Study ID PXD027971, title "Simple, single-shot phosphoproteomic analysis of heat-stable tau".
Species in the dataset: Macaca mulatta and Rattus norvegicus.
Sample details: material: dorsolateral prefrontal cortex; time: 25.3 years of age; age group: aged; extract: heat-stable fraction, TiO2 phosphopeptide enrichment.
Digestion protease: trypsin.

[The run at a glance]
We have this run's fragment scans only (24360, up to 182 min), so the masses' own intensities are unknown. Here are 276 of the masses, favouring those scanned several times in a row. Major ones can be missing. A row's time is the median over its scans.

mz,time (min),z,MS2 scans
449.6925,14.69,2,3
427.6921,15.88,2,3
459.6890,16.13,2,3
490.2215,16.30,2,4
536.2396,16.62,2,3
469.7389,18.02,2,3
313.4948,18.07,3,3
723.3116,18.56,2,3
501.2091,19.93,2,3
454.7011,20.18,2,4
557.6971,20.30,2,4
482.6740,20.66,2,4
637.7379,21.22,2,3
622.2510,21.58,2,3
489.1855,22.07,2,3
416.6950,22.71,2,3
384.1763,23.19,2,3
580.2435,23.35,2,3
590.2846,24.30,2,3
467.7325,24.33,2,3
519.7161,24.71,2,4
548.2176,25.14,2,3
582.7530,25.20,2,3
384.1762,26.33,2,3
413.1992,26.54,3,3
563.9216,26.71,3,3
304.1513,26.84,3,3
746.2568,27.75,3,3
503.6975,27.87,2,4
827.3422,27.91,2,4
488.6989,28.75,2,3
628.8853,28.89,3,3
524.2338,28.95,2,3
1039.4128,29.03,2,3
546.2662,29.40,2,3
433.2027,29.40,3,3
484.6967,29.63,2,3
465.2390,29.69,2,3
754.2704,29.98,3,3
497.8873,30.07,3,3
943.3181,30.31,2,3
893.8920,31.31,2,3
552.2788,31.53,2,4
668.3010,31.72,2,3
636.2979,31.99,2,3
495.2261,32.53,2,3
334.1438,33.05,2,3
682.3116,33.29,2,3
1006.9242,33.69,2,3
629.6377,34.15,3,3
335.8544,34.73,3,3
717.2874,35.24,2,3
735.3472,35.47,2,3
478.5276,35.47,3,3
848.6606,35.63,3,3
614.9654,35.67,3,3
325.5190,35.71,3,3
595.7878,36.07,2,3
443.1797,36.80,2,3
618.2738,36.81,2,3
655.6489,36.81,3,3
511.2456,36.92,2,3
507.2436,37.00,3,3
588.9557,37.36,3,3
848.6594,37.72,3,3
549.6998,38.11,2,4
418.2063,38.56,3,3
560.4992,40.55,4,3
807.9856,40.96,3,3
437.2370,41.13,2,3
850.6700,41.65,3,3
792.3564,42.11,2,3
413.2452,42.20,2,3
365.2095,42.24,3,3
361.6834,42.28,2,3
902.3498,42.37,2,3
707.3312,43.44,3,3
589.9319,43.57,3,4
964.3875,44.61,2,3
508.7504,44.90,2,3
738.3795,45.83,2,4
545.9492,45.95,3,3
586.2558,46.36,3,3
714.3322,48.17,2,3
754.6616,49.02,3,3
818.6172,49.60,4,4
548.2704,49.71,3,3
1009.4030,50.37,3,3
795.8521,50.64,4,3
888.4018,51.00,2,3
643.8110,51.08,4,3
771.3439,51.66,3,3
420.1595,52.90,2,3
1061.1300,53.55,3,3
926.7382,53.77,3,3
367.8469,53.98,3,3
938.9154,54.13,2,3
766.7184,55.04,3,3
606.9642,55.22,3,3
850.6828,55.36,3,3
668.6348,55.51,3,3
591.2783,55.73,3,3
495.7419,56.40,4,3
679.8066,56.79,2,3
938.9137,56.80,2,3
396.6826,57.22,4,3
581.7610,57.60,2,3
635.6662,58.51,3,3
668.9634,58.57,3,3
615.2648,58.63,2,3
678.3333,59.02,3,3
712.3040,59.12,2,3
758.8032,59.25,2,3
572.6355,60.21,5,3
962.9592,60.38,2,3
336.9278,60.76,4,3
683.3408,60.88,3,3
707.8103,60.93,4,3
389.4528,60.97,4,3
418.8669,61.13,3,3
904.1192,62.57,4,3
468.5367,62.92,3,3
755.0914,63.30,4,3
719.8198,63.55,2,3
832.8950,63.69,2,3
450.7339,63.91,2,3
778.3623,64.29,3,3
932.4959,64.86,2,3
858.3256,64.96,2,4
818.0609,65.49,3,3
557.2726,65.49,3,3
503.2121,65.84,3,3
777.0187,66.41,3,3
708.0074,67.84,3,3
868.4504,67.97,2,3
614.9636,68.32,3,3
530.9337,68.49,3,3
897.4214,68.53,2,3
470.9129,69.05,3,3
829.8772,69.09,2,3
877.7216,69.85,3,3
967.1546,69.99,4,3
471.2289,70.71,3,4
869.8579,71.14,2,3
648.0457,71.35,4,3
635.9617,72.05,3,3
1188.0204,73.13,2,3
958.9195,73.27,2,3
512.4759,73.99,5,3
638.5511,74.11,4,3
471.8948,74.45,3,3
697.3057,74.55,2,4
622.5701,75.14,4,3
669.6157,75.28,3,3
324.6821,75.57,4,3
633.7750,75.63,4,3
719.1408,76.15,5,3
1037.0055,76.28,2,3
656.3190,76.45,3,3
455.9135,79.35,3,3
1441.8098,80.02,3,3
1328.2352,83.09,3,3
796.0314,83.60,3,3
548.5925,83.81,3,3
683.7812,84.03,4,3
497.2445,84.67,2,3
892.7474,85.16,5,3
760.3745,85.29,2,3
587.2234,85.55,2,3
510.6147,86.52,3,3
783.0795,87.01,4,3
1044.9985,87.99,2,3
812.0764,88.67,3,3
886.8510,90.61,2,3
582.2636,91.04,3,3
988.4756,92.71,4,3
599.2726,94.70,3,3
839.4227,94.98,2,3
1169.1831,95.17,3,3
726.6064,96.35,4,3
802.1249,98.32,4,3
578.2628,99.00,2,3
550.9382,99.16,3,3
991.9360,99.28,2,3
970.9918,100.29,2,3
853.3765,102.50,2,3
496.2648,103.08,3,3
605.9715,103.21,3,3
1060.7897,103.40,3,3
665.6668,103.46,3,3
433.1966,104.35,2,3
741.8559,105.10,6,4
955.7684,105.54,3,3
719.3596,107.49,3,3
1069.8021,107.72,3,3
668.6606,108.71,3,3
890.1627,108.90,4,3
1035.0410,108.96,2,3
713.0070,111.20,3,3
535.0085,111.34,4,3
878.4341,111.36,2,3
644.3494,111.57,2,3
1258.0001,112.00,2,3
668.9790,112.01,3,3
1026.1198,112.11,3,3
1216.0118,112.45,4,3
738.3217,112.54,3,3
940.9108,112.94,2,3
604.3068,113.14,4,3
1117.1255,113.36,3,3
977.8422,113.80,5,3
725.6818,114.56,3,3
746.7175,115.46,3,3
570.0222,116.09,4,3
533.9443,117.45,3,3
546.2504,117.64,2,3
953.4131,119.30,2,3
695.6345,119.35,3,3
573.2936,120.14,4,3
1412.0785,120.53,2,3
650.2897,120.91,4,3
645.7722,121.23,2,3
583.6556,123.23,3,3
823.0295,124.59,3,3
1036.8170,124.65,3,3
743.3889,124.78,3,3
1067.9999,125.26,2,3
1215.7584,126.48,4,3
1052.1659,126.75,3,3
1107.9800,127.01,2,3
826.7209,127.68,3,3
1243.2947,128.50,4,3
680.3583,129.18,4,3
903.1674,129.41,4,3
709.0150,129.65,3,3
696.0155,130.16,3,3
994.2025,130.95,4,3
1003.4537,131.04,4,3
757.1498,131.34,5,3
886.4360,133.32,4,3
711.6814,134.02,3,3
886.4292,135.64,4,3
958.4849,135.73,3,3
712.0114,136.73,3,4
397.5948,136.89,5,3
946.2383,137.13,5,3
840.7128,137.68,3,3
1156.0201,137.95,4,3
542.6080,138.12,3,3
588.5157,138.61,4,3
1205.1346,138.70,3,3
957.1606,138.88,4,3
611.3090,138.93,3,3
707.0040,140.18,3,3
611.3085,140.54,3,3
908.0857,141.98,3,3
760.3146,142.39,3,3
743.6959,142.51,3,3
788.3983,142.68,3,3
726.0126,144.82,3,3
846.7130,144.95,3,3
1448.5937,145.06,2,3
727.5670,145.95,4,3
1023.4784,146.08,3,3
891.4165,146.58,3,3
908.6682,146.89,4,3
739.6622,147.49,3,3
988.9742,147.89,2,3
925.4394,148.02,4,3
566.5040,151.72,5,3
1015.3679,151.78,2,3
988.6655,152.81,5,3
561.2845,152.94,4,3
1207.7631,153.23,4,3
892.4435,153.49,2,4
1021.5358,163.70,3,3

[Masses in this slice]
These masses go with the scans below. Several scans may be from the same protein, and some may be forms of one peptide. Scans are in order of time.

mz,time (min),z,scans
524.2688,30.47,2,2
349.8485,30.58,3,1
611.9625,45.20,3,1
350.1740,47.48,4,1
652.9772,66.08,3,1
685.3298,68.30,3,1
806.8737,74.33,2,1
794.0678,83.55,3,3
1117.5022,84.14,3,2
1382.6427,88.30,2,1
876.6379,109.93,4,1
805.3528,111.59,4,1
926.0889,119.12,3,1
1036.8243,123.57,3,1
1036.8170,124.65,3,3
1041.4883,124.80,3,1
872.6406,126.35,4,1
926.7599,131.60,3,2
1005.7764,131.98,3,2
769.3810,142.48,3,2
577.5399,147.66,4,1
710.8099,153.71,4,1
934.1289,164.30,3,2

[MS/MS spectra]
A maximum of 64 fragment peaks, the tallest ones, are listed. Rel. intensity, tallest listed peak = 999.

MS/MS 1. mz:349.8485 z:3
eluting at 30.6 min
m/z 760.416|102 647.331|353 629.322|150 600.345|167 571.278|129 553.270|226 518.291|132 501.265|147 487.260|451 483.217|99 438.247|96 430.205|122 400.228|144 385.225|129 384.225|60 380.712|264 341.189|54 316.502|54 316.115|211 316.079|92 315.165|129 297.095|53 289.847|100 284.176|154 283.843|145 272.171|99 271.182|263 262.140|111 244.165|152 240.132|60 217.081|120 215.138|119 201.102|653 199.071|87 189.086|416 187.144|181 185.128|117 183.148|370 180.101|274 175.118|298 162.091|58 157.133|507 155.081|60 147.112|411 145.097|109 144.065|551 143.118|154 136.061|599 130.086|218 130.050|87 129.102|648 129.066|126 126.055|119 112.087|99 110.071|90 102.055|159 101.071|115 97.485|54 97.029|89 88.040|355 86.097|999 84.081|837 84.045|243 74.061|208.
Best hit: DTALEQKDK
Posterior probability: 99%
Runners-up: -
From: Microtubule associated protein 1A (EGK_17426, G7MX09)
Annotation: Imm-L/I = 86.097, Imm-K-NH3 = 84.081, y1-H2O = 129.102, a2 = 189.086, y1 = 147.112, a1 = 88.040, y5 = 647.331, y6++ = 380.712, Imm-E-H2O = 84.045, y1-NH3 = 130.086, y1++ = 74.061, Imm-E = 102.055, y5-H2O = 629.322, y4-NH3 = 501.265, y4 = 518.291, y5-H2O++ = 315.165, b2 = 217.081, Imm-Q = 101.071, y2 = 262.140, y6 = 760.416, b2-H2O = 199.071

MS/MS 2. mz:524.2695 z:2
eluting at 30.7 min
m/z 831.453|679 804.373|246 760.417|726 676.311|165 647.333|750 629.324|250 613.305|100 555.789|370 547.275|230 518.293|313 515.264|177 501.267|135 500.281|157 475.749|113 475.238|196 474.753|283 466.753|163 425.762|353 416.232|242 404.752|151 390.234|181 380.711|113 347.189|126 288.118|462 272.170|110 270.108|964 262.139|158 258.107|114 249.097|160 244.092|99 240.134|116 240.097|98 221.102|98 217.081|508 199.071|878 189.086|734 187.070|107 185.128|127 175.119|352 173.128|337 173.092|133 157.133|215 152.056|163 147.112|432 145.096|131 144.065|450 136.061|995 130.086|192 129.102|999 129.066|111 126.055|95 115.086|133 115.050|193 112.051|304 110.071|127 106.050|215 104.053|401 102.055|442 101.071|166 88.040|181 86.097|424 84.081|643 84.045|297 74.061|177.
The same neutral mass as scan 1, in a different charge state and at about the same time. Shared peaks include that scan's b2, y1, y2, y4, y5, y6 and y6++.
Best hit: DTALEQKDK
Posterior probability: 99%
Runners-up: -
From: Microtubule associated protein 1A (EGK_17426, G7MX09)
Annotation: y1-H2O = 129.102, b3-H2O = 270.108, b2-H2O = 199.071, y5 = 647.333, a2 = 189.086, y6 = 760.417, y7 = 831.453, Imm-K-NH3 = 84.081, b2 = 217.081, b3 = 288.118, Imm-E = 102.055, y1 = 147.112, Imm-L/I = 86.097, y4 = 518.293, Imm-E-H2O = 84.045, y5-H2O = 629.324, y7++ = 416.232, int. AL-CO = 157.133, y1-NH3 = 130.086, a1 = 88.040, y3 = 390.234, precursor-H2O++ = 515.264, Imm-T = 74.061, Imm-Q = 101.071, y8++ = 466.753, y2 = 262.139, y4-H2O = 500.281, y4-NH3 = 501.267, int. TA = 173.092, int. TA-CO = 145.096, int. AL = 185.128, int. EQ = 258.107, y6++ = 380.711, int. EQ-H2O = 240.097

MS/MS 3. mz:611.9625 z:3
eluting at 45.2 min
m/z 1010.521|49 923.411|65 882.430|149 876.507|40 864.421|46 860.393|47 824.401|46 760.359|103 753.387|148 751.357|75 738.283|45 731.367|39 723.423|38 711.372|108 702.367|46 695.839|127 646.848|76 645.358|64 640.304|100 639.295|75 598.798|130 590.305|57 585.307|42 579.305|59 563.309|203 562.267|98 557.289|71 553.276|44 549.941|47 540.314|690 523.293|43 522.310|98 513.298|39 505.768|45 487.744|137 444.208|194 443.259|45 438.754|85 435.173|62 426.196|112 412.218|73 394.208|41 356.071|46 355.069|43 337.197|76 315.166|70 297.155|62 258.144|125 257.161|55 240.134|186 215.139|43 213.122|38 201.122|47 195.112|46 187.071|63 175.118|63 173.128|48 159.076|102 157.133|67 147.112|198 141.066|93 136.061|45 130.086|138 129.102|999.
Best hit: GEKELSSEPRT(+79.97)PPAQK
Posterior probability: 99%
Runners-up: -
From: Microtubule associated protein 1A (EGK_17426, G7MX09)
Annotation: y1-H2O = 129.102, y5 = 540.314, y1 = 147.112, b4 = 444.208, y1-NH3 = 130.086, y8++ = 487.744, b11-H3PO4++ = 598.798, y12++ = 695.839, y2-NH3 = 258.144, b4-H2O = 426.196, y13-H3PO4++ = 711.372, y13++ = 760.359, a2 = 159.076, y8-H3PO4++ = 438.754, y12-H3PO4++ = 646.848, y11++ = 639.295, y13-H2O++ = 751.357, b5 = 557.289, b3 = 315.166, b2 = 187.071, b3-H2O = 297.155, int. PRT(+79.97) = 435.173, precursor-H3PO4+++ = 579.305, y11-H3PO4++ = 590.305, y2-H2O = 257.161, int. LS-CO = 173.128, int. LS = 201.122, b8 = 860.393, y14+++ = 549.941, int. PP = 195.112, y14++ = 824.401, y4 = 443.259, y5-NH3 = 523.293, int. PPAQ = 394.208, y8-H3PO4 = 876.507

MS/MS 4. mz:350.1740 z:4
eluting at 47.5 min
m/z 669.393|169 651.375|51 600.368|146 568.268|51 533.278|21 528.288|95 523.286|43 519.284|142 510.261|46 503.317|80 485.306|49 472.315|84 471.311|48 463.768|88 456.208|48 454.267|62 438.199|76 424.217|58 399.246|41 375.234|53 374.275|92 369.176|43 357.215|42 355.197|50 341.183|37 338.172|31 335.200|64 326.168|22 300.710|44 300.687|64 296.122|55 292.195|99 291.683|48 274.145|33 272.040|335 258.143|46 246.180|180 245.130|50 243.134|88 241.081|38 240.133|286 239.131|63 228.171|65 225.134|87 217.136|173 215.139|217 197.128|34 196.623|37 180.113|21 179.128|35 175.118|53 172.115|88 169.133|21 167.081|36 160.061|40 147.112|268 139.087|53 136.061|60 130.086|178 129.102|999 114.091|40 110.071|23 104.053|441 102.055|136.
Best hit: MLEEKS(+79.97)PEKVK
Posterior probability: 99%
Runners-up: -
From: Microtubule associated protein 1A (EGK_17426, G7MX09)
Annotation: y1-H2O = 129.102, Imm-M = 104.053, y1 = 147.112, y2 = 246.180, y1-NH3 = 130.086, a2 = 217.136, y6-H3PO4 = 669.393, y5 = 600.368, Imm-E = 102.055, y9-H3PO4++ = 528.288, y3 = 374.275, y8-H3PO4++ = 463.768, y4 = 503.317, y2-H2O = 228.171, y5++ = 300.687, y6-H3PO4++ = 335.200, int. PEKV = 454.267, y9-H2O++ = 568.268, b2 = 245.130, int. PEK = 355.197, y4-H2O = 485.306, y5-H2O++ = 291.683, int. EKV = 357.215, y7-H3PO4++ = 399.246, y3-NH3++ = 179.128

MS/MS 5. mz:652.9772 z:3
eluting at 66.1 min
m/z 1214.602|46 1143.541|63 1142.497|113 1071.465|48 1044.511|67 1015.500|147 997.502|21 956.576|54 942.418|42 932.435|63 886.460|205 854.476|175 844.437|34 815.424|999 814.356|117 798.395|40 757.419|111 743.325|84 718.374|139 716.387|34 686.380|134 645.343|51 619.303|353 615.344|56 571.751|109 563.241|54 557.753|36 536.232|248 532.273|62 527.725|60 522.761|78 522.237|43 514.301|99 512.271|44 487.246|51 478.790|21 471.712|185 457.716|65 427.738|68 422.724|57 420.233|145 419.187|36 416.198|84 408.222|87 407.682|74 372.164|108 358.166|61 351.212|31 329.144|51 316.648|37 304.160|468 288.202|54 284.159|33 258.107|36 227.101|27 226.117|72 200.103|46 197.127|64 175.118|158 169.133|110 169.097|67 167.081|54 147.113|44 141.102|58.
Best hit: PPRS(+79.97)PQAQEAPVSIDER
Posterior probability: 99%
Runners-up: -
From: Microtubule associated protein 1A (EGK_17426, G7MX09)
Annotation: y7 = 815.424, y2 = 304.160, y5 = 619.303, b9++ = 536.232, y8 = 886.460, b8++ = 471.712, y1 = 175.118, y9 = 1015.500, b4-H3PO4 = 420.233, y6 = 718.374, b7 = 814.356, b10 = 1142.497, int. PV-CO = 169.133, b10++ = 571.751, b6++ = 372.164, b6 = 743.325, b10-H3PO4++ = 522.761, b7++ = 407.682, int. PQ = 226.117, int. AP = 169.097, b10-H3PO4 = 1044.511, int. PV = 197.127, y4 = 532.273, b9-NH3++ = 527.725, int. AP-CO = 141.102, b8-H3PO4++ = 422.724, b10-NH3++ = 563.241, b9-H3PO4++ = 487.246, int. AQE = 329.144, b6-H3PO4 = 645.343, b9 = 1071.465, y11 = 1214.602, int. QA = 200.103, int. PVSID = 512.271, b8 = 942.418, y7-NH3 = 798.395, int. QE = 258.107, y3 = 419.187, b8-H3PO4 = 844.437, b7-H3PO4 = 716.387, int. PVS = 284.159, b3 = 351.212, y9-H2O = 997.502

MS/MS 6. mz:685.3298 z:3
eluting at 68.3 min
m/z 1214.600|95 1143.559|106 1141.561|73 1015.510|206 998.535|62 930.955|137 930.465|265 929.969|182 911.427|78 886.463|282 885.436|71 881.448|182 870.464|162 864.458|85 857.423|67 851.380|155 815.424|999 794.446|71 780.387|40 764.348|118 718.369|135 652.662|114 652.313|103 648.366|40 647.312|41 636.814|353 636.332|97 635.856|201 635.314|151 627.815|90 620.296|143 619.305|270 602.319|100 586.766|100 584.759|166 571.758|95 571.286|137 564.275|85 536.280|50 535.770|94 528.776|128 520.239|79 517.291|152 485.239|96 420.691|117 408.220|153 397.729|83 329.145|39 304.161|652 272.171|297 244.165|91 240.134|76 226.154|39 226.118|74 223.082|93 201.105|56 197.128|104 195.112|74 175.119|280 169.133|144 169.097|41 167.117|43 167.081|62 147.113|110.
Compared with scan 5, this peptide measures about 97.06 Da heavier. Shared peaks include that scan's y1, y2, y5, y6, y7, y8, y9 and y11. Shifted by that mass, divided by the ion's charge: scan 5's b6++ to 420.691 (b7++ here), b8++ to 520.239 (b9++ here), b9++ to 584.759 (b10++ here).
Best hit: PPPRS(+79.97)PQAQEAPVSIDER
Posterior probability: 99%
Runners-up: -
From: Microtubule associated protein 1A (EGK_17426, G7MX09)
Annotation: y7 = 815.424, y2 = 304.161, y8 = 886.463, y1 = 175.119, y5 = 619.305, y17-H3PO4++ isotope = 930.465, y9 = 1015.510, y17-H3PO4++ = 929.969, y16-H3PO4++ = 881.448, b10++ = 584.759, y7++ = 408.220, b5-H3PO4 = 517.291, int. PV-CO = 169.133, b11-H3PO4++ = 571.286, y6 = 718.369, b7++ = 420.691, precursor-H3PO4+++ = 652.662, y10 = 1143.559, int. PV = 197.128, y11 = 1214.600, b10-H3PO4++ = 535.770, b9++ = 520.239, int. PQ = 226.118, b2 = 195.112, a2 = 167.117, int. AP = 169.097, int. AQE = 329.145

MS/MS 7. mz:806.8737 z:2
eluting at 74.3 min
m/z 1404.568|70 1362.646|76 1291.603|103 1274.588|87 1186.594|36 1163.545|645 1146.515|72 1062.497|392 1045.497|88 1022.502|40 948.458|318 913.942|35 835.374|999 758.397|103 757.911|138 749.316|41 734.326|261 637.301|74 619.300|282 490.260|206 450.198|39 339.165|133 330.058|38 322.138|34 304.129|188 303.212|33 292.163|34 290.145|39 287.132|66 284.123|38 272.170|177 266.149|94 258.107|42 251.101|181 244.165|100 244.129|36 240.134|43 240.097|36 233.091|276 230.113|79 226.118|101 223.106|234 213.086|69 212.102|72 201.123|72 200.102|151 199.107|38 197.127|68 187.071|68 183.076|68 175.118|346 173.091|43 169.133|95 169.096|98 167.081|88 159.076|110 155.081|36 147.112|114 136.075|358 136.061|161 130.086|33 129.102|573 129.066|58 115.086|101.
Best hit: YSAQTNITDESLDR
Posterior probability: 99%
Runners-up: -
From: Microtubule associated protein 1A (EGK_17426, G7MX09)
Annotation: y7 = 835.374, y10 = 1163.545, y9 = 1062.497, Imm-Y = 136.075, y1 = 175.118, y8 = 948.458, y5 = 619.300, b2-H2O = 233.091, y6 = 734.326, a2 = 223.106, y4 = 490.260, b3-H2O = 304.129, b2 = 251.101, int. AQ = 200.102, int. SA = 159.076, y11 = 1291.603, y11-NH3 = 1274.588, int. QT = 230.113, y12 = 1362.646, y11-H2O++ = 637.301, int. QT-H2O = 212.102, y10-NH3 = 1146.515, int. SL = 201.123, int. SAQ = 287.132, y2 = 290.145, b4 = 450.198, b3 = 322.138

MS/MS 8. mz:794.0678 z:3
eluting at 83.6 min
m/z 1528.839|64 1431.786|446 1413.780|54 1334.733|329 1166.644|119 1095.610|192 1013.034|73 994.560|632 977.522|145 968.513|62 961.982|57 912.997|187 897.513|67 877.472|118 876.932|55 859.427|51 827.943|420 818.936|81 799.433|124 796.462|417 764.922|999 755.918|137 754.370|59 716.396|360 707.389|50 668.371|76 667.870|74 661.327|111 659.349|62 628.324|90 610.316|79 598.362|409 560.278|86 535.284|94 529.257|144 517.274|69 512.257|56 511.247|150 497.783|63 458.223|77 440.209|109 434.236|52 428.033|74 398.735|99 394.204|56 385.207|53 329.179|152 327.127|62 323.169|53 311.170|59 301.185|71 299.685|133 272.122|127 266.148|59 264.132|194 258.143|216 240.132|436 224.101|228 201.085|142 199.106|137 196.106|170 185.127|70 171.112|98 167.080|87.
Best hit: GSLAEAVGS(+79.97)PPPAATPTPTPPTRK
Posterior probability: 99%
Runners-up: -
From: Epsin 1 (EPN1, A0A1D5RGX9)
Annotation: y15++ = 764.922, y9 = 994.560, y14 = 1431.786, b3-H2O = 240.132, y17-H3PO4++ = 827.943, y7 = 796.462, y5 = 598.362, y14++ = 716.396, y13 = 1334.733, b3 = 258.143, y10 = 1095.610, y19-H3PO4++ = 912.997, b4 = 329.179, b6-H2O = 511.247, y20-H3PO4++ = 977.522, b6 = 529.257, int. AE = 201.085, int. TP = 199.106, y15-H2O++ = 755.918, y5++ = 299.685, int. AEA = 272.122, y16-H3PO4++ = 799.433, y11 = 1166.644, y18-H3PO4++ = 877.472, b5-H2O = 440.209, y7++ = 398.735, int. AV = 171.112, int. PPPAAT = 535.284, b7 = 628.324, b7-H2O = 610.316, b5 = 458.223, y13++ isotope = 668.371, y13++ = 667.870, y21-H3PO4++ = 1013.034, a4 = 301.185, int. LA = 185.127, y8 = 897.513, y15 = 1528.839, y9++ = 497.783, b4-H2O = 311.170, b9-H3PO4 = 754.370, int. PPA = 266.148, y19++ = 961.982, y17++ = 876.932, y14-H2O = 1413.780, int. LAEA = 385.207, int. PPPAA = 434.236, y14-H2O++ = 707.389

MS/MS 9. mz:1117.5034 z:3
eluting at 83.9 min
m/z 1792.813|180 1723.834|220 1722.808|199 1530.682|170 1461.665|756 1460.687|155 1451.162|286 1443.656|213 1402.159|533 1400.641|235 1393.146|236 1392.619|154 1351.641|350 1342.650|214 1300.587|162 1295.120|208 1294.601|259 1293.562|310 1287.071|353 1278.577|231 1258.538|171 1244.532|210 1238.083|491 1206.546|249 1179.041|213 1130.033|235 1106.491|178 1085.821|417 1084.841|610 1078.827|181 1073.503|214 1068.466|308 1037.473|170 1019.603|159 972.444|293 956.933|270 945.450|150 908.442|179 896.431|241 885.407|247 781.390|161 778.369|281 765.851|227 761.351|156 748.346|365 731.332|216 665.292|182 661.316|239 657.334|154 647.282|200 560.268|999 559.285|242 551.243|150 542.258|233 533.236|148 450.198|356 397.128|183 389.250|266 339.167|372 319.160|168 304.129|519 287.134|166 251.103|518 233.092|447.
Best hit: YSAQTNITDESLDRKS(+79.97)PASSFSHSTPSGN(+0.98)GK
Posterior probability: 90%
Runners-up: -
From: Microtubule associated protein 1A (EGK_17426, G7MX09)
Annotation: y6 = 560.268, y15 = 1461.665, precursor-H3PO4+++ = 1084.841, y27-H3PO4++ = 1402.159, b3-H2O = 304.129, b2 = 251.103, y24-H3PO4++ = 1238.083, b2-H2O = 233.092, y8 = 748.346, b4 = 450.198, y24++ = 1287.071, y26-H3PO4++ = 1351.641, y13 = 1293.562, y10 = 972.444, y27++ = 1451.162, b7 = 778.369, y18++ = 956.933, y25-H3PO4++ = 1294.601, y12 = 1206.546, y9 = 885.407, b16-H3PO4++ = 896.431, y7 = 661.316, y22-H3PO4++ = 1130.033, y26++ = 1400.641, y6-H2O = 542.258, y16-H3PO4++ = 765.851, y15++ = 731.332, y22++ = 1179.041, y15-H2O = 1443.656, y13++ = 647.282, b15 = 1722.808, b6 = 665.292, y16-H3PO4 = 1530.682, y3 = 319.160, int. SAQ = 287.134, b7-NH3 = 761.351, b5 = 551.243, b5-H2O = 533.236

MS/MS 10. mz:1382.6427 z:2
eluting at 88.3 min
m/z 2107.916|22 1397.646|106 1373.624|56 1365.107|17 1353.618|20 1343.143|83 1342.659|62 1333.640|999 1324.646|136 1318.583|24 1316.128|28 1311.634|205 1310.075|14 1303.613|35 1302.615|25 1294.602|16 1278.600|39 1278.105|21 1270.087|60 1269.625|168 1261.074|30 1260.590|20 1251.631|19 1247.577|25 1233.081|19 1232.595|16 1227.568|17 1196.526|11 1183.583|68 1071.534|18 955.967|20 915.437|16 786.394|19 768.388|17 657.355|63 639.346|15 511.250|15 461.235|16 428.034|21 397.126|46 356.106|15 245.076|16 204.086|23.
Best hit: GQDVVQEWRETS(+79.97)PTREEPVGEQK
Posterior probability: 90%
Runners-up: -
From: Microtubule associated protein 1A (EGK_17426, G7MX09)
Annotation: precursor-H3PO4++ = 1333.640, y11 = 1269.625, b12-H3PO4 = 1397.646, y20-H3PO4++ = 1183.583, y6 = 657.355, precursor-H2O++ = 1373.624, b17 = 2107.916, y16-H3PO4++ = 955.967, b22-H3PO4++ = 1260.590, y7 = 786.394, y11-H2O = 1251.631, y9 = 1071.534, b10 = 1227.568, y7-H2O = 768.388, y8 = 915.437, y4 = 461.235, y20++ = 1232.595, int. PVGEQ = 511.250, y6-H2O = 639.346

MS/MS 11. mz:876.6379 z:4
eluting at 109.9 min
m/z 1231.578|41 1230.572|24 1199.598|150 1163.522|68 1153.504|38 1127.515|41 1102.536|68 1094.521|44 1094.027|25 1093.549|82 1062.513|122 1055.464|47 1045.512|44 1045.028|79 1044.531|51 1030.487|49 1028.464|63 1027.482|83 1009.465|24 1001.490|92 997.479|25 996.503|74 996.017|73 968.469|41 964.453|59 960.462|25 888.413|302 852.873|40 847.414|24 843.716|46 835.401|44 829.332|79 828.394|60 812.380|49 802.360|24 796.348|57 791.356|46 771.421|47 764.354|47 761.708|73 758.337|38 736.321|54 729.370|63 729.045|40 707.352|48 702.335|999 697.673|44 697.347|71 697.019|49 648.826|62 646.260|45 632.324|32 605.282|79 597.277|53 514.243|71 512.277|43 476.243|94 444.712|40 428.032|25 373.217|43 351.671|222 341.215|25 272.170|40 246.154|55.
Best hit: ERSEKEAQS(+79.97)PS(+79.97)PPHPVSM(+15.99)GPPTLWPETEAR
Posterior probability: 60%
Runners-up: ERS(+79.97)EKEAQSPS(+79.97)PPHPVSM(+15.99)GPPTLWPETEAR (15%); ERSEKEAQS(+79.97)PSPPHPVS(+79.97)M(+15.99)GPPTLWPETEAR (5%)
Same sequence; the site is what is uncertain.
From: a variant or close relative of Microtubule associated protein 1A (EGK_17426, G7MX09)
Annotation for the first candidate: y6 = 702.335, y7 = 888.413, y6++ = 351.671, y10 = 1199.598, y4 = 476.243, y8 = 1001.490, b9-H3PO4 = 1027.482, y5 = 605.282, b9-H3PO4++ = 514.243, y9 = 1102.536, y11++ = 648.826, y2 = 246.154, b7-H2O = 812.380, b11-H3PO4++ = 646.260, y7++ = 444.712

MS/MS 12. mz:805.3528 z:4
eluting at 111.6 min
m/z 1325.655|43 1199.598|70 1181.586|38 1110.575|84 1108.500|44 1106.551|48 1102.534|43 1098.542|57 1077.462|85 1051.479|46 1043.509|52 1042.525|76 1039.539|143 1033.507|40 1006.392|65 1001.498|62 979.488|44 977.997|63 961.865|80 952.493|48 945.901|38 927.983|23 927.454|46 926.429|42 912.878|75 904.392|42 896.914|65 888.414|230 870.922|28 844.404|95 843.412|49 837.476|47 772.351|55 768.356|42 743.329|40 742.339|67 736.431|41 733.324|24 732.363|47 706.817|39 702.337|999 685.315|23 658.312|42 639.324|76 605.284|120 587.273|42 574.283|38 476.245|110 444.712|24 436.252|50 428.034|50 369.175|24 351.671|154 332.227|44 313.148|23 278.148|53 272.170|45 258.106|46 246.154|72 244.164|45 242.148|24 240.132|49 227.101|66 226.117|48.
Best hit: SEKEAQS(+79.97)PS(+79.97)PPHPVSM(+15.99)GPPTLWPETEAR
Posterior probability: 35%
Runners-up: SEKEAQS(+79.97)PSPPHPVS(+79.97)M(+15.99)GPPTLWPETEAR (30%); S(+79.97)EKEAQSPS(+79.97)PPHPVSM(+15.99)GPPTLWPETEAR (10%); SEKEAQSPS(+79.97)PPHPVS(+79.97)M(+15.99)GPPTLWPETEAR (5%)
Same sequence; the site is what is uncertain.
From: a variant or close relative of Microtubule associated protein 1A (EGK_17426, G7MX09), if the peptide is right
Annotation for the first candidate: y6 = 702.337, y7 = 888.414, y6++ = 351.671, y5 = 605.284, y4 = 476.245, b17++ = 961.865, b17-H3PO4++ = 912.878, y2 = 246.154, y10 = 1199.598, b7-H3PO4 = 742.339, int. PE = 227.101, y8 = 1001.498, y5-H2O = 587.273, y10-H2O = 1181.586, y7++ = 444.712, y6-NH3 = 685.315

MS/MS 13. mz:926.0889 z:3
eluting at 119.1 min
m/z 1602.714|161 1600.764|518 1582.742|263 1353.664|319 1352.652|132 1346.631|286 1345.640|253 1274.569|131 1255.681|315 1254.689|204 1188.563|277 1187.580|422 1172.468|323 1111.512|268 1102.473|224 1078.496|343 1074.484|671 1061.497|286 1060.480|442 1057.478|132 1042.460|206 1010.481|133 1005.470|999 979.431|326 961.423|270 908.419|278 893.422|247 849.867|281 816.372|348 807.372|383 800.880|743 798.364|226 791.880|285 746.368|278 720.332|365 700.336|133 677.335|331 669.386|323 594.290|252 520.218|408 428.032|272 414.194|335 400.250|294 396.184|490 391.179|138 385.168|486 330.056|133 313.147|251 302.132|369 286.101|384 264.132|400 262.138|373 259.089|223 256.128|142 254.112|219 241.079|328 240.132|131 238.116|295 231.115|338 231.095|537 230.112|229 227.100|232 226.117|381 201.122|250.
Best hit: TEATQGLDYVPSAGTIS(+79.97)PTSSLEEDK
Posterior probability: 99%
Runners-up: -
From: Microtubule associated protein 1A (EGK_17426, G7MX09)
Annotation: y9 = 1005.470, y16-H3PO4++ = 800.880, y10-H3PO4 = 1074.484, b2 = 231.095, y16-H3PO4 = 1600.764, b4-H2O = 385.168, b10-H2O = 1060.480, y11-H3PO4 = 1187.580, y4 = 520.218, y7 = 807.372, y2 = 262.138, b3 = 302.132, y6 = 720.332, b8 = 816.372, b10 = 1078.496, int. QGLD = 414.194, int. EE-H2O = 241.079, b9 = 979.431, y10 = 1172.468, int. PSA-H2O = 238.116, b10-NH3 = 1061.497, y16++ = 849.867, y8 = 908.419, b9-H2O = 961.423, y13-H3PO4 = 1345.640, y11-H3PO4++ = 594.290, int. PSAG = 313.147, int. SL = 201.122, precursor-H3PO4+++ = 893.422, int. TQ = 230.112, b8-H2O = 798.364, int. EE = 259.089, int. PSA = 256.128, y3 = 391.179

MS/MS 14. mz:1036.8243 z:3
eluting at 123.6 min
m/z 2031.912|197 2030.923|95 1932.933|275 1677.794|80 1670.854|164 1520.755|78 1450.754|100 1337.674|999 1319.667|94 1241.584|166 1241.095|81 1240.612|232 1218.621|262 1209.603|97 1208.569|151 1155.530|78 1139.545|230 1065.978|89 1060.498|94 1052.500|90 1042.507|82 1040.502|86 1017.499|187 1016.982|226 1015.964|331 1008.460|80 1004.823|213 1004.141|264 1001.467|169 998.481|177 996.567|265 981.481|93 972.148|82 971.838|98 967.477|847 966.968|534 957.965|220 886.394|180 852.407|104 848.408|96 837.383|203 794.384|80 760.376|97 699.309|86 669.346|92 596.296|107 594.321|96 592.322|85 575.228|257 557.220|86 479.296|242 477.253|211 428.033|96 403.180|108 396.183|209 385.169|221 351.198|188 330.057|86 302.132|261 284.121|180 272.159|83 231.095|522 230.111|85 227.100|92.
Against scan 13, the neutral mass is about 332.21 Da heavier. Shared peaks include scan 13's b2 and b3. Moved by the same mass, divided by the ion's charge: scan 13's y4 to 852.407 (y7 here), y8 to 1240.612 (y11 here), y9 to 1337.674 (y12 here), y16++ to 1015.964 (y19++ here).
Best hit: TEATQGLDYVPSAGTIS(+79.97)PTSSLEEDKGFK
Posterior probability: 75%
Runners-up: TEATQGLDYVPS(+79.97)AGTISPTSSLEEDKGFK (10%)
Same sequence; the site is what is uncertain.
From: Microtubule associated protein 1A (EGK_17426, G7MX09)
Annotation for the first candidate: y12 = 1337.674, y19-H3PO4++ isotope = 967.477, y19-H3PO4++ = 966.968, b2 = 231.095, y19++ = 1015.964, y19-H3PO4 = 1932.933, precursor-H3PO4+++ = 1004.141, b3 = 302.132, y4 = 479.296, y11 = 1240.612, y10 = 1139.545, b4-H2O = 385.169, y19 isotope = 2031.912, y3 = 351.198, b3-H2O = 284.121, b4 = 403.180, y7 = 852.407, y14-H3PO4++ = 760.376, y5 = 594.321, y19 = 2030.923, b10-H2O = 1060.498, y12-H2O = 1319.667, y9 = 1052.500, int. TQ = 230.111, int. GTI = 272.159, y16-H3PO4 = 1677.794

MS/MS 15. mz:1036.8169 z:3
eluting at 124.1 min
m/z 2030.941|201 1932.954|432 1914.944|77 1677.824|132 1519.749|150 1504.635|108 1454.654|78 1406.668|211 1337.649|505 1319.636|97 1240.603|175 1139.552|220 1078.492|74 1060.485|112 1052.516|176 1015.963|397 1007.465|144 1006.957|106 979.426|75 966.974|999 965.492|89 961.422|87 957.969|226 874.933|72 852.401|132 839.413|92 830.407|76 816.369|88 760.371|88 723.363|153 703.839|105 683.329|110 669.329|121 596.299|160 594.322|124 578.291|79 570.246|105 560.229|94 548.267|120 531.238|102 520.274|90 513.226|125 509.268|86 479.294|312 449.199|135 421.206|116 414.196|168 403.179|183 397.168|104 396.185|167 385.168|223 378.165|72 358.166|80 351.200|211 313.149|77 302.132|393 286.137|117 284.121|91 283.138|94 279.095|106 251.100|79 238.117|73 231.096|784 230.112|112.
Relative to scan 13, the neutral mass is about 332.18 Da heavier. Recurring here: scan 13's b2, b3, b8, b9 and b10. Shifted by that mass: that scan's y2 to 594.322 (y5 here), y3 to 723.363 (y6 here), y4 to 852.401 (y7 here), y6 to 1052.516 (y9 here), y7 to 1139.552 (y10 here).
Best hit: TEATQGLDYVPSAGTIS(+79.97)PTSSLEEDKGFK
Posterior probability: 99%
Runners-up: -
From: Microtubule associated protein 1A (EGK_17426, G7MX09)
Annotation: y19-H3PO4++ = 966.974, b2 = 231.096, y12 = 1337.649, y19-H3PO4 = 1932.954, y19++ = 1015.963, b3 = 302.132, y4 = 479.294, b4-H2O = 385.168, y10 = 1139.552, y3 = 351.200, y13-H3PO4 = 1406.668, b4 = 403.179, y9 = 1052.516, y11 = 1240.603, int. QGLD = 414.196, y6 = 723.363, y14-H3PO4 = 1519.749, y19-H2O++ isotope = 1007.465, int. GLDY = 449.199, y16-H3PO4 = 1677.824, y7 = 852.401, b5-H2O = 513.226, y5 = 594.322, y12++ = 669.329, int. GLD = 286.137, b10-H2O = 1060.485, int. TQ = 230.112, b7-H2O = 683.329, y13 = 1504.635, int. DY = 279.095, y19-H2O++ = 1006.957, y13-H3PO4++ = 703.839, b6-H2O = 570.246, b5 = 531.238, y12-H2O = 1319.636, y16-H3PO4++ = 839.413, b3-H2O = 284.121, y8 = 965.492, y14-H3PO4++ = 760.371, b8 = 816.369, b9-H2O = 961.422, int. DY-CO = 251.100, int. PSAG = 313.149, b9 = 979.426, b10 = 1078.492, int. DYV = 378.165, y17-H3PO4++ = 874.933

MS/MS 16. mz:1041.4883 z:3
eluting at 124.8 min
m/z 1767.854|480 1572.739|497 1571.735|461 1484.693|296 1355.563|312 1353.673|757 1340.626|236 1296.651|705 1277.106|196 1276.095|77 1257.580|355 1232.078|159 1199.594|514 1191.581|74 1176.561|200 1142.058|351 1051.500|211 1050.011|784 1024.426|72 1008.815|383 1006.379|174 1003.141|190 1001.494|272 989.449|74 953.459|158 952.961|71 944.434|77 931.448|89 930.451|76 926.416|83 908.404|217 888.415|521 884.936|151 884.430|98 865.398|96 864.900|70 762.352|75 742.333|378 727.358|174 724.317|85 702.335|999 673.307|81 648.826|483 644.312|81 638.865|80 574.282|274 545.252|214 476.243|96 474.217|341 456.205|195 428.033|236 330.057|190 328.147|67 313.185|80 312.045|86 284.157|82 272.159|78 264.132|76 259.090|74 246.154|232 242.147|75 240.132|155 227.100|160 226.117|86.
Best hit: SEKEAQS(+79.97)PSPPHPVSMGPPTLWPETEAR
Posterior probability: 90%
Runners-up: -
From: a variant or close relative of Microtubule associated protein 1A (EGK_17426, G7MX09)
Annotation: y6 = 702.335, y19++ = 1050.011, y12 = 1353.673, y11 = 1296.651, y7 = 888.415, y10 = 1199.594, y14 isotope = 1572.739, y11++ = 648.826, y16 = 1767.854, y14 = 1571.735, precursor-H3PO4+++ = 1008.815, b7-H3PO4 = 742.333, b12-H3PO4 = 1257.580, y21++ = 1142.058, b4 = 474.217, b12 = 1355.563, y13 = 1484.693, y8 = 1001.494, y25-H3PO4++ = 1340.626, y2 = 246.154, b5 = 545.252, y22-H3PO4++ = 1176.561, b4-H2O = 456.205, b14-H3PO4++ = 727.358, b9-H2O = 1006.379, int. PE = 227.100, y17++ isotope = 953.459, y16++ isotope = 884.936, y16++ = 884.430, b17-H3PO4++ isotope = 865.398, y4 = 476.243, b9-H3PO4 = 926.416, int. PVS = 284.157, b6 = 673.307, y17++ = 952.961, b17-H3PO4++ = 864.900, b3-NH3 = 328.147

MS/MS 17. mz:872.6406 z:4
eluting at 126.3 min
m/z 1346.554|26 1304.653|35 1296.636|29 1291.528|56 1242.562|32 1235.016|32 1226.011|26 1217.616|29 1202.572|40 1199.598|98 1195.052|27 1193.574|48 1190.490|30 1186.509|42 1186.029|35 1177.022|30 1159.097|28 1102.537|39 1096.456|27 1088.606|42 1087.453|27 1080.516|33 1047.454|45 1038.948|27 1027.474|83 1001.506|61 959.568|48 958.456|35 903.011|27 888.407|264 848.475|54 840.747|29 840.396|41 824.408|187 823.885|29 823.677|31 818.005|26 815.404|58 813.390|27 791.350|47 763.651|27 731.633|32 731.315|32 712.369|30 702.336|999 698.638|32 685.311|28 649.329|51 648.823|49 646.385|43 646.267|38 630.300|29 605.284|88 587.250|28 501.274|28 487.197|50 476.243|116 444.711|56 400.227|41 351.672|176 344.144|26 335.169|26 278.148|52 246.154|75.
Compared with scan 16, the neutral mass is about 365.09 Da heavier. Shared peaks include that scan's y2, y4, y6, y7, y8, y10, y11 and y11++.
Best hit: ERSEKEAQS(+79.97)PS(+79.97)PPHPVSMGPPTLWPETEAR
Posterior probability: 80%
Runners-up: ERSEKEAQS(+79.97)PSPPHPVS(+79.97)MGPPTLWPETEAR (5%)
Same sequence; the site is what is uncertain.
From: a variant or close relative of Microtubule associated protein 1A (EGK_17426, G7MX09)
Annotation for the first candidate: y6 = 702.336, y7 = 888.407, y6++ = 351.672, y4 = 476.243, y10 = 1199.598, y5 = 605.284, b9-H3PO4 = 1027.474, y2 = 246.154, y8 = 1001.506, b11-H3PO4 = 1291.528, y7++ = 444.711, y11++ isotope = 649.329, y11++ = 648.823, b19-H3PO4++ = 1047.454, y9 = 1102.537, b11-H3PO4++ = 646.267, b8 = 958.456, b22-H2O++ = 1235.016, b19+++ = 731.315, y11 = 1296.636, y6-NH3 = 685.311, int. RSEK = 501.274, b19++ = 1096.456, b19-H2O++ = 1087.453, b20+++ = 763.651, b22-H3PO4++ = 1195.052

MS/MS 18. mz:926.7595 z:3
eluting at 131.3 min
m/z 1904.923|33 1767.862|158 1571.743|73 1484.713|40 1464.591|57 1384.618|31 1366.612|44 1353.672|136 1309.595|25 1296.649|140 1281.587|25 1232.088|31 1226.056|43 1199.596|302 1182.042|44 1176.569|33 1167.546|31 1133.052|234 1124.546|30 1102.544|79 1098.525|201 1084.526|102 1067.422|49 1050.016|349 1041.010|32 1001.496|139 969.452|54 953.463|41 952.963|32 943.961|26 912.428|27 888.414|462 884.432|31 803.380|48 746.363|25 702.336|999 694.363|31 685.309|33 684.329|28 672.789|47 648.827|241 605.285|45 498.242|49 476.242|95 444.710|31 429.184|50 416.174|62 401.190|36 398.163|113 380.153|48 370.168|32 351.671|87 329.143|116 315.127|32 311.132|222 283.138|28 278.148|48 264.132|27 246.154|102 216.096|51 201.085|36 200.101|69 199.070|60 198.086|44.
Relative to scan 16, the neutral mass is about 344.19 Da lighter. Shared peaks include that scan's y11++, y12, y13, y14, y16, y16++, y17++ and y19++.
Best hit: EAQSPS(+79.97)PPHPVSMGPPTLWPETEAR
Posterior probability: 99%
Runners-up: -
From: a variant or close relative of Microtubule associated protein 1A (EGK_17426, G7MX09)
Annotation: y6 = 702.336, y7 = 888.414, y19++ = 1050.016, y10 = 1199.596, y11++ = 648.827, y21-H3PO4++ = 1133.052, b3-H2O = 311.132, y16 = 1767.862, y11 = 1296.649, y8 = 1001.496, y12 = 1353.672, b3 = 329.143, b4-H2O = 398.163, y2 = 246.154, y9-H2O = 1084.526, y4 = 476.242, y6++ = 351.671, y9 = 1102.544, y14 = 1571.743, int. AQ = 200.101, b4 = 416.174, b14-H2O = 1464.591, int. QS = 216.096, y5 = 605.285, int. QS-H2O = 198.086, y21++ = 1182.042, y17++ isotope = 953.463, y13 = 1484.713, b2 = 201.085, y22-H3PO4++ = 1176.569, y17 = 1904.923, y6-NH3 = 685.309, y19-H2O++ = 1041.010, y17++ = 952.963, y16++ = 884.432, b14-H3PO4 = 1384.618, y7++ = 444.710, y6-H2O = 684.329, y17-H2O++ = 943.961

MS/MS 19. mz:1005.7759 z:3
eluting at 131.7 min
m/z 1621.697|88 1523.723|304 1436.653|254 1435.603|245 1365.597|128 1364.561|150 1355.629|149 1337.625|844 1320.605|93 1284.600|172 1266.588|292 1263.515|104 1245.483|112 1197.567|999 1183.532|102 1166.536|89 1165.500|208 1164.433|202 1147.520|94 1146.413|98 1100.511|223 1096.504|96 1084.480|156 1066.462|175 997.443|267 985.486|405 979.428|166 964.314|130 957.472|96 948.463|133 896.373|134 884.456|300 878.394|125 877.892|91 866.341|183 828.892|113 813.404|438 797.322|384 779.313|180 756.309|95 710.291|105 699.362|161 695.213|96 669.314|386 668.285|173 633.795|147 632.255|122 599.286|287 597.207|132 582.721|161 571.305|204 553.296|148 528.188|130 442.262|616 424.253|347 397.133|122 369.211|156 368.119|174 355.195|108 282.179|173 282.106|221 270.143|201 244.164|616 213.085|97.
Best hit: SLS(+79.97)PDDAESLSVLSVAS(+79.97)PDTANQEPTPK
Posterior probability: 80%
Runners-up: S(+79.97)LSPDDAESLSVLSVAS(+79.97)PDTANQEPTPK (20%)
Same sequence; the site is what is uncertain.
From: Microtubule associated protein 1A (EGK_17426, G7MX09)
Annotation for the first candidate: y11 = 1197.567, y13-H3PO4 = 1337.625, y2 = 244.164, y4 = 442.262, y7 = 813.404, y9 = 985.486, y13-H3PO4++ = 669.314, b8-H3PO4 = 797.322, y4-H2O = 424.253, y15-H3PO4 = 1523.723, y12-H3PO4 = 1266.588, y11++ = 599.286, b10-H3PO4 = 997.443, y13 = 1435.603, y10 = 1100.511, y5 = 571.305, b11-H2O = 1164.433, b3-H3PO4 = 270.143, b3 = 368.119, b7-H3PO4 = 668.285, y6 = 699.362, b11-H3PO4 = 1084.480, y12 = 1364.561, y5-H2O = 553.296, y12-H3PO4++ = 633.795, int. PDDAE = 528.188, b9-H2O = 964.314, b12-H2O = 1263.515, b12-H3PO4 = 1183.532, int. PD = 213.085, y15 = 1621.697

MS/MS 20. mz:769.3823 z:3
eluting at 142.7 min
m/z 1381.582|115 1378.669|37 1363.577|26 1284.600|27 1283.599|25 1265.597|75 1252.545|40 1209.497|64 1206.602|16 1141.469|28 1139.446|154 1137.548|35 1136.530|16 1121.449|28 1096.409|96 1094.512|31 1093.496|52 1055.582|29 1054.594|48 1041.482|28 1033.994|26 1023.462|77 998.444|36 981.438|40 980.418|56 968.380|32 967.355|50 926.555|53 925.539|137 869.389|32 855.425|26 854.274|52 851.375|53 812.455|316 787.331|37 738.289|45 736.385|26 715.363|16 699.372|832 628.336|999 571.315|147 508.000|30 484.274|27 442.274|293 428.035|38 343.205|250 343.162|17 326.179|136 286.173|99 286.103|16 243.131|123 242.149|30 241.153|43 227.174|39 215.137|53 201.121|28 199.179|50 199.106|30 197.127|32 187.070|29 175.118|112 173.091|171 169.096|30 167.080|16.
Best hit: TALPTSGSS(+79.97)AGELELLAGEVPAR
Posterior probability: 70%
Runners-up: TALPTSGS(+79.97)SAGELELLAGEVPAR (15%); TALPTS(+79.97)GSSAGELELLAGEVPAR (15%)
Same sequence; the site is what is uncertain.
From: Epsin 1 (EPN1, A0A1D5RGX9)
Annotation for the first candidate: b7 = 628.336, y7 = 699.372, y8 = 812.455, y4 = 442.274, y3 = 343.205, b2 = 173.091, b12 = 1139.446, b6 = 571.315, y9 = 925.539, y3-NH3 = 326.179, int. EL = 243.131, b14 = 1381.582, y1 = 175.118, b3 = 286.173, int. EL-CO = 215.137, int. LL-CO = 199.179, y10 = 1054.594, b13 = 1252.545, int. LL = 227.174, int. VP = 197.127, y22-NH3++ = 1094.512, int. PA = 169.096, int. LAG = 242.149, int. PT = 199.106, int. GE = 187.070, b12-H3PO4 = 1041.482, b12-H2O = 1121.449, b14-H3PO4 isotope = 1284.600, b5 = 484.274, b10-H3PO4 = 855.425, b14-H2O = 1363.577, b14-H3PO4 = 1283.599, b8 = 715.363

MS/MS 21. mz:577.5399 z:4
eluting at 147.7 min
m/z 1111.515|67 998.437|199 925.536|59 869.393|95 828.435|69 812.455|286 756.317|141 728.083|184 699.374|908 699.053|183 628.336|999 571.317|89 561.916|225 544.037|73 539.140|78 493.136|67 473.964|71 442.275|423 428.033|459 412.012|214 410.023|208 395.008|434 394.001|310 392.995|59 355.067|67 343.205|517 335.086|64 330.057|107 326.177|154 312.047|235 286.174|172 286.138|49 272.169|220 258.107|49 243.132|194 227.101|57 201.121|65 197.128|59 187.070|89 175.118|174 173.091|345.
Best hit: TALPTS(+79.97)GSSAGELELLAGEVPAR with an M+1 precursor
Posterior probability: 30%
Runners-up: TALPTSGS(+79.97)SAGELELLAGEVPAR with an M+1 precursor (25%); TALPTSGSS(+79.97)AGELELLAGEVPAR with an M+1 precursor (25%); TALPT(+79.97)SGSSAGELELLAGEVPAR with an M+1 precursor (15%)
Same sequence; the site is what is uncertain.
From: Epsin 1 (EPN1, A0A1D5RGX9)
Annotation for the first candidate: y6 = 628.336, y7 = 699.374, y3 = 343.205, y4 = 442.275, b2 = 173.091, y8 = 812.455, int. EL = 243.132, y1 = 175.118, b3 = 286.174, y3-NH3 = 326.177, y5 = 571.317, int. GE = 187.070, y17++ = 828.435, y9 = 925.536, int. VP = 197.128, int. GEV = 286.138, int. AGE = 258.107

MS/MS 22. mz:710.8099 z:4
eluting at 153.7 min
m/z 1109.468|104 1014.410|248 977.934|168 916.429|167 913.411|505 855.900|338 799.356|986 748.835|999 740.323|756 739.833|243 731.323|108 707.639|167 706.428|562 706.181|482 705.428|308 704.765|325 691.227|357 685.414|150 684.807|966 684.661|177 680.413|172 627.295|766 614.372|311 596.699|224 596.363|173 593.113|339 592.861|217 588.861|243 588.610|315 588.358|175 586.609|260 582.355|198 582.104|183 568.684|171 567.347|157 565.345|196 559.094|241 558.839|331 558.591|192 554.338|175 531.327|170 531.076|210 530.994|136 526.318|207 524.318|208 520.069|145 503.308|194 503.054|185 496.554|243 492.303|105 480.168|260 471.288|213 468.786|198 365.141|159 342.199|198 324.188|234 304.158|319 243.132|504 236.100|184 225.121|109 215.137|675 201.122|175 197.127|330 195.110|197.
Best hit: ELVLS(+79.97)S(+79.97)PEDLTQDFEEMKREER
Posterior probability: 99%
Runners-up: -
From: Microtubule associated protein 1A (EGK_17426, G7MX09)
Annotation: y11++ = 748.835, y12++ = 799.356, y10++ = 684.807, y9++ = 627.295, a2 = 215.137, y14++ = 913.411, b2 = 243.132, y13++ = 855.900, y2 = 304.158, y11-H2O++ = 739.833, b3-H2O = 324.188, b3 = 342.199, y15++ = 977.934, b2-H2O = 225.121

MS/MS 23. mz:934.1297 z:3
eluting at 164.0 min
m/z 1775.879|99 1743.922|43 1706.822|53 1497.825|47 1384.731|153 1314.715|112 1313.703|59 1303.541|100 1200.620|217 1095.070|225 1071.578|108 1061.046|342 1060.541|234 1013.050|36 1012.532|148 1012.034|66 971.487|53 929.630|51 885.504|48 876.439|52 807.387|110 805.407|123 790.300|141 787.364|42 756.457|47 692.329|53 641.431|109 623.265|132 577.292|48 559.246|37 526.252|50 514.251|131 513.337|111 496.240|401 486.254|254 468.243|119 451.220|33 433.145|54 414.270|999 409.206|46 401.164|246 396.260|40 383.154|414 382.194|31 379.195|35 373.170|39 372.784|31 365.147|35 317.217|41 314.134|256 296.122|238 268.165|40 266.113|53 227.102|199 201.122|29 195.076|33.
Best hit: SPESLPS(+79.97)PALEDIAIEWEDKVPGLK
Posterior probability: 99%
Runners-up: -
From: Microtubule associated protein 1A (EGK_17426, G7MX09)
Annotation: y4 = 414.270, b4-H2O = 383.154, b5-H2O = 496.240, b3 = 314.134, a5 = 486.254, b4 = 401.164, b3-H2O = 296.122, y20-H3PO4++ = 1095.070, y10 = 1200.620, int. PE = 227.102, y12 = 1384.731, y18++ isotope = 1012.532, b5 = 514.251, y5 = 513.337, y6 = 641.431, y9 = 1071.578, b12 = 1303.541, y18++ = 1012.034, y11 = 1313.703, int. PS(+79.97)PA = 433.145, int. PALED = 526.252, y8 = 885.504, y7 = 756.457, y13 = 1497.825, y3 = 317.217, int. PGL = 268.165, y4-H2O = 396.260, a4 = 373.170, int. WEDK = 559.246, int. SL = 201.122

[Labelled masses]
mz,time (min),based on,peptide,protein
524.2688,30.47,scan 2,DTALEQKDK,Microtubule associated protein 1A (G7MX09)
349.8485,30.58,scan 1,DTALEQKDK,Microtubule associated protein 1A (G7MX09)
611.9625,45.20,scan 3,GEKELSSEPRT(+79.97)PPAQK,Microtubule associated protein 1A (G7MX09)
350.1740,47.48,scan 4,MLEEKS(+79.97)PEKVK,Microtubule associated protein 1A (G7MX09)
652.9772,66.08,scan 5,PPRS(+79.97)PQAQEAPVSIDER,Microtubule associated protein 1A (G7MX09)
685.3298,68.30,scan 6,PPPRS(+79.97)PQAQEAPVSIDER,Microtubule associated protein 1A (G7MX09)
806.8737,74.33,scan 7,YSAQTNITDESLDR,Microtubule associated protein 1A (G7MX09)
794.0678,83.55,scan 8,GSLAEAVGS(+79.97)PPPAATPTPTPPTRK,EPN1
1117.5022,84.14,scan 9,YSAQTNITDESLDRKS(+79.97)PASSFSHSTPSGN(+0.98)GK,Microtubule associated protein 1A (G7MX09)
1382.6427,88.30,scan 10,GQDVVQEWRETS(+79.97)PTREEPVGEQK,Microtubule associated protein 1A (G7MX09)
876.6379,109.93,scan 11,ERSEKEAQS(+79.97)PS(+79.97)PPHPVSM(+15.99)GPPTLWPETEAR (site uncertain),a variant or close relative of Microtubule associated protein 1A (G7MX09)
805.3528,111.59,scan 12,SEKEAQS(+79.97)PS(+79.97)PPHPVSM(+15.99)GPPTLWPETEAR (only a guess),"a variant or close relative of Microtubule associated protein 1A (G7MX09), if the peptide is right"
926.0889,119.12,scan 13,TEATQGLDYVPSAGTIS(+79.97)PTSSLEEDK,Microtubule associated protein 1A (G7MX09)
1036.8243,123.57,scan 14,TEATQGLDYVPSAGTIS(+79.97)PTSSLEEDKGFK (site uncertain),Microtubule associated protein 1A (G7MX09)
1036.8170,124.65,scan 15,TEATQGLDYVPSAGTIS(+79.97)PTSSLEEDKGFK,Microtubule associated protein 1A (G7MX09)
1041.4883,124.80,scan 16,SEKEAQS(+79.97)PSPPHPVSMGPPTLWPETEAR,a variant or close relative of Microtubule associated protein 1A (G7MX09)
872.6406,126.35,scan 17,ERSEKEAQS(+79.97)PS(+79.97)PPHPVSMGPPTLWPETEAR (site uncertain),a variant or close relative of Microtubule associated protein 1A (G7MX09)
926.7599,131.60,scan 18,EAQSPS(+79.97)PPHPVSMGPPTLWPETEAR,a variant or close relative of Microtubule associated protein 1A (G7MX09)
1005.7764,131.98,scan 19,SLS(+79.97)PDDAESLSVLSVAS(+79.97)PDTANQEPTPK (site uncertain),Microtubule associated protein 1A (G7MX09)
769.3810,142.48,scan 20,TALPTSGSS(+79.97)AGELELLAGEVPAR (site uncertain),EPN1
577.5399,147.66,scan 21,TALPTS(+79.97)GSSAGELELLAGEVPAR with an M+1 precursor (site uncertain),EPN1
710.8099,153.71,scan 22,ELVLS(+79.97)S(+79.97)PEDLTQDFEEMKREER,Microtubule associated protein 1A (G7MX09)
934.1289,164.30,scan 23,SPESLPS(+79.97)PALEDIAIEWEDKVPGLK,Microtubule associated protein 1A (G7MX09)

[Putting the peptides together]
- Scans 1, 2, 3, 4, 5, 6, 7, 9, 10, 11, 13, 14, 15, 16, 17, 18, 19, 22 and 23: 16 peptides of Microtubule associated protein 1A (EGK_17426, G7MX09) or of its close relatives. Scan 12 may belong here too.
- Scans 8, 20 and 21: 2 peptides of Epsin 1 (EPN1, A0A1D5RGX9). These scans cover residues 498-520 and 532-555 of its 662 residues.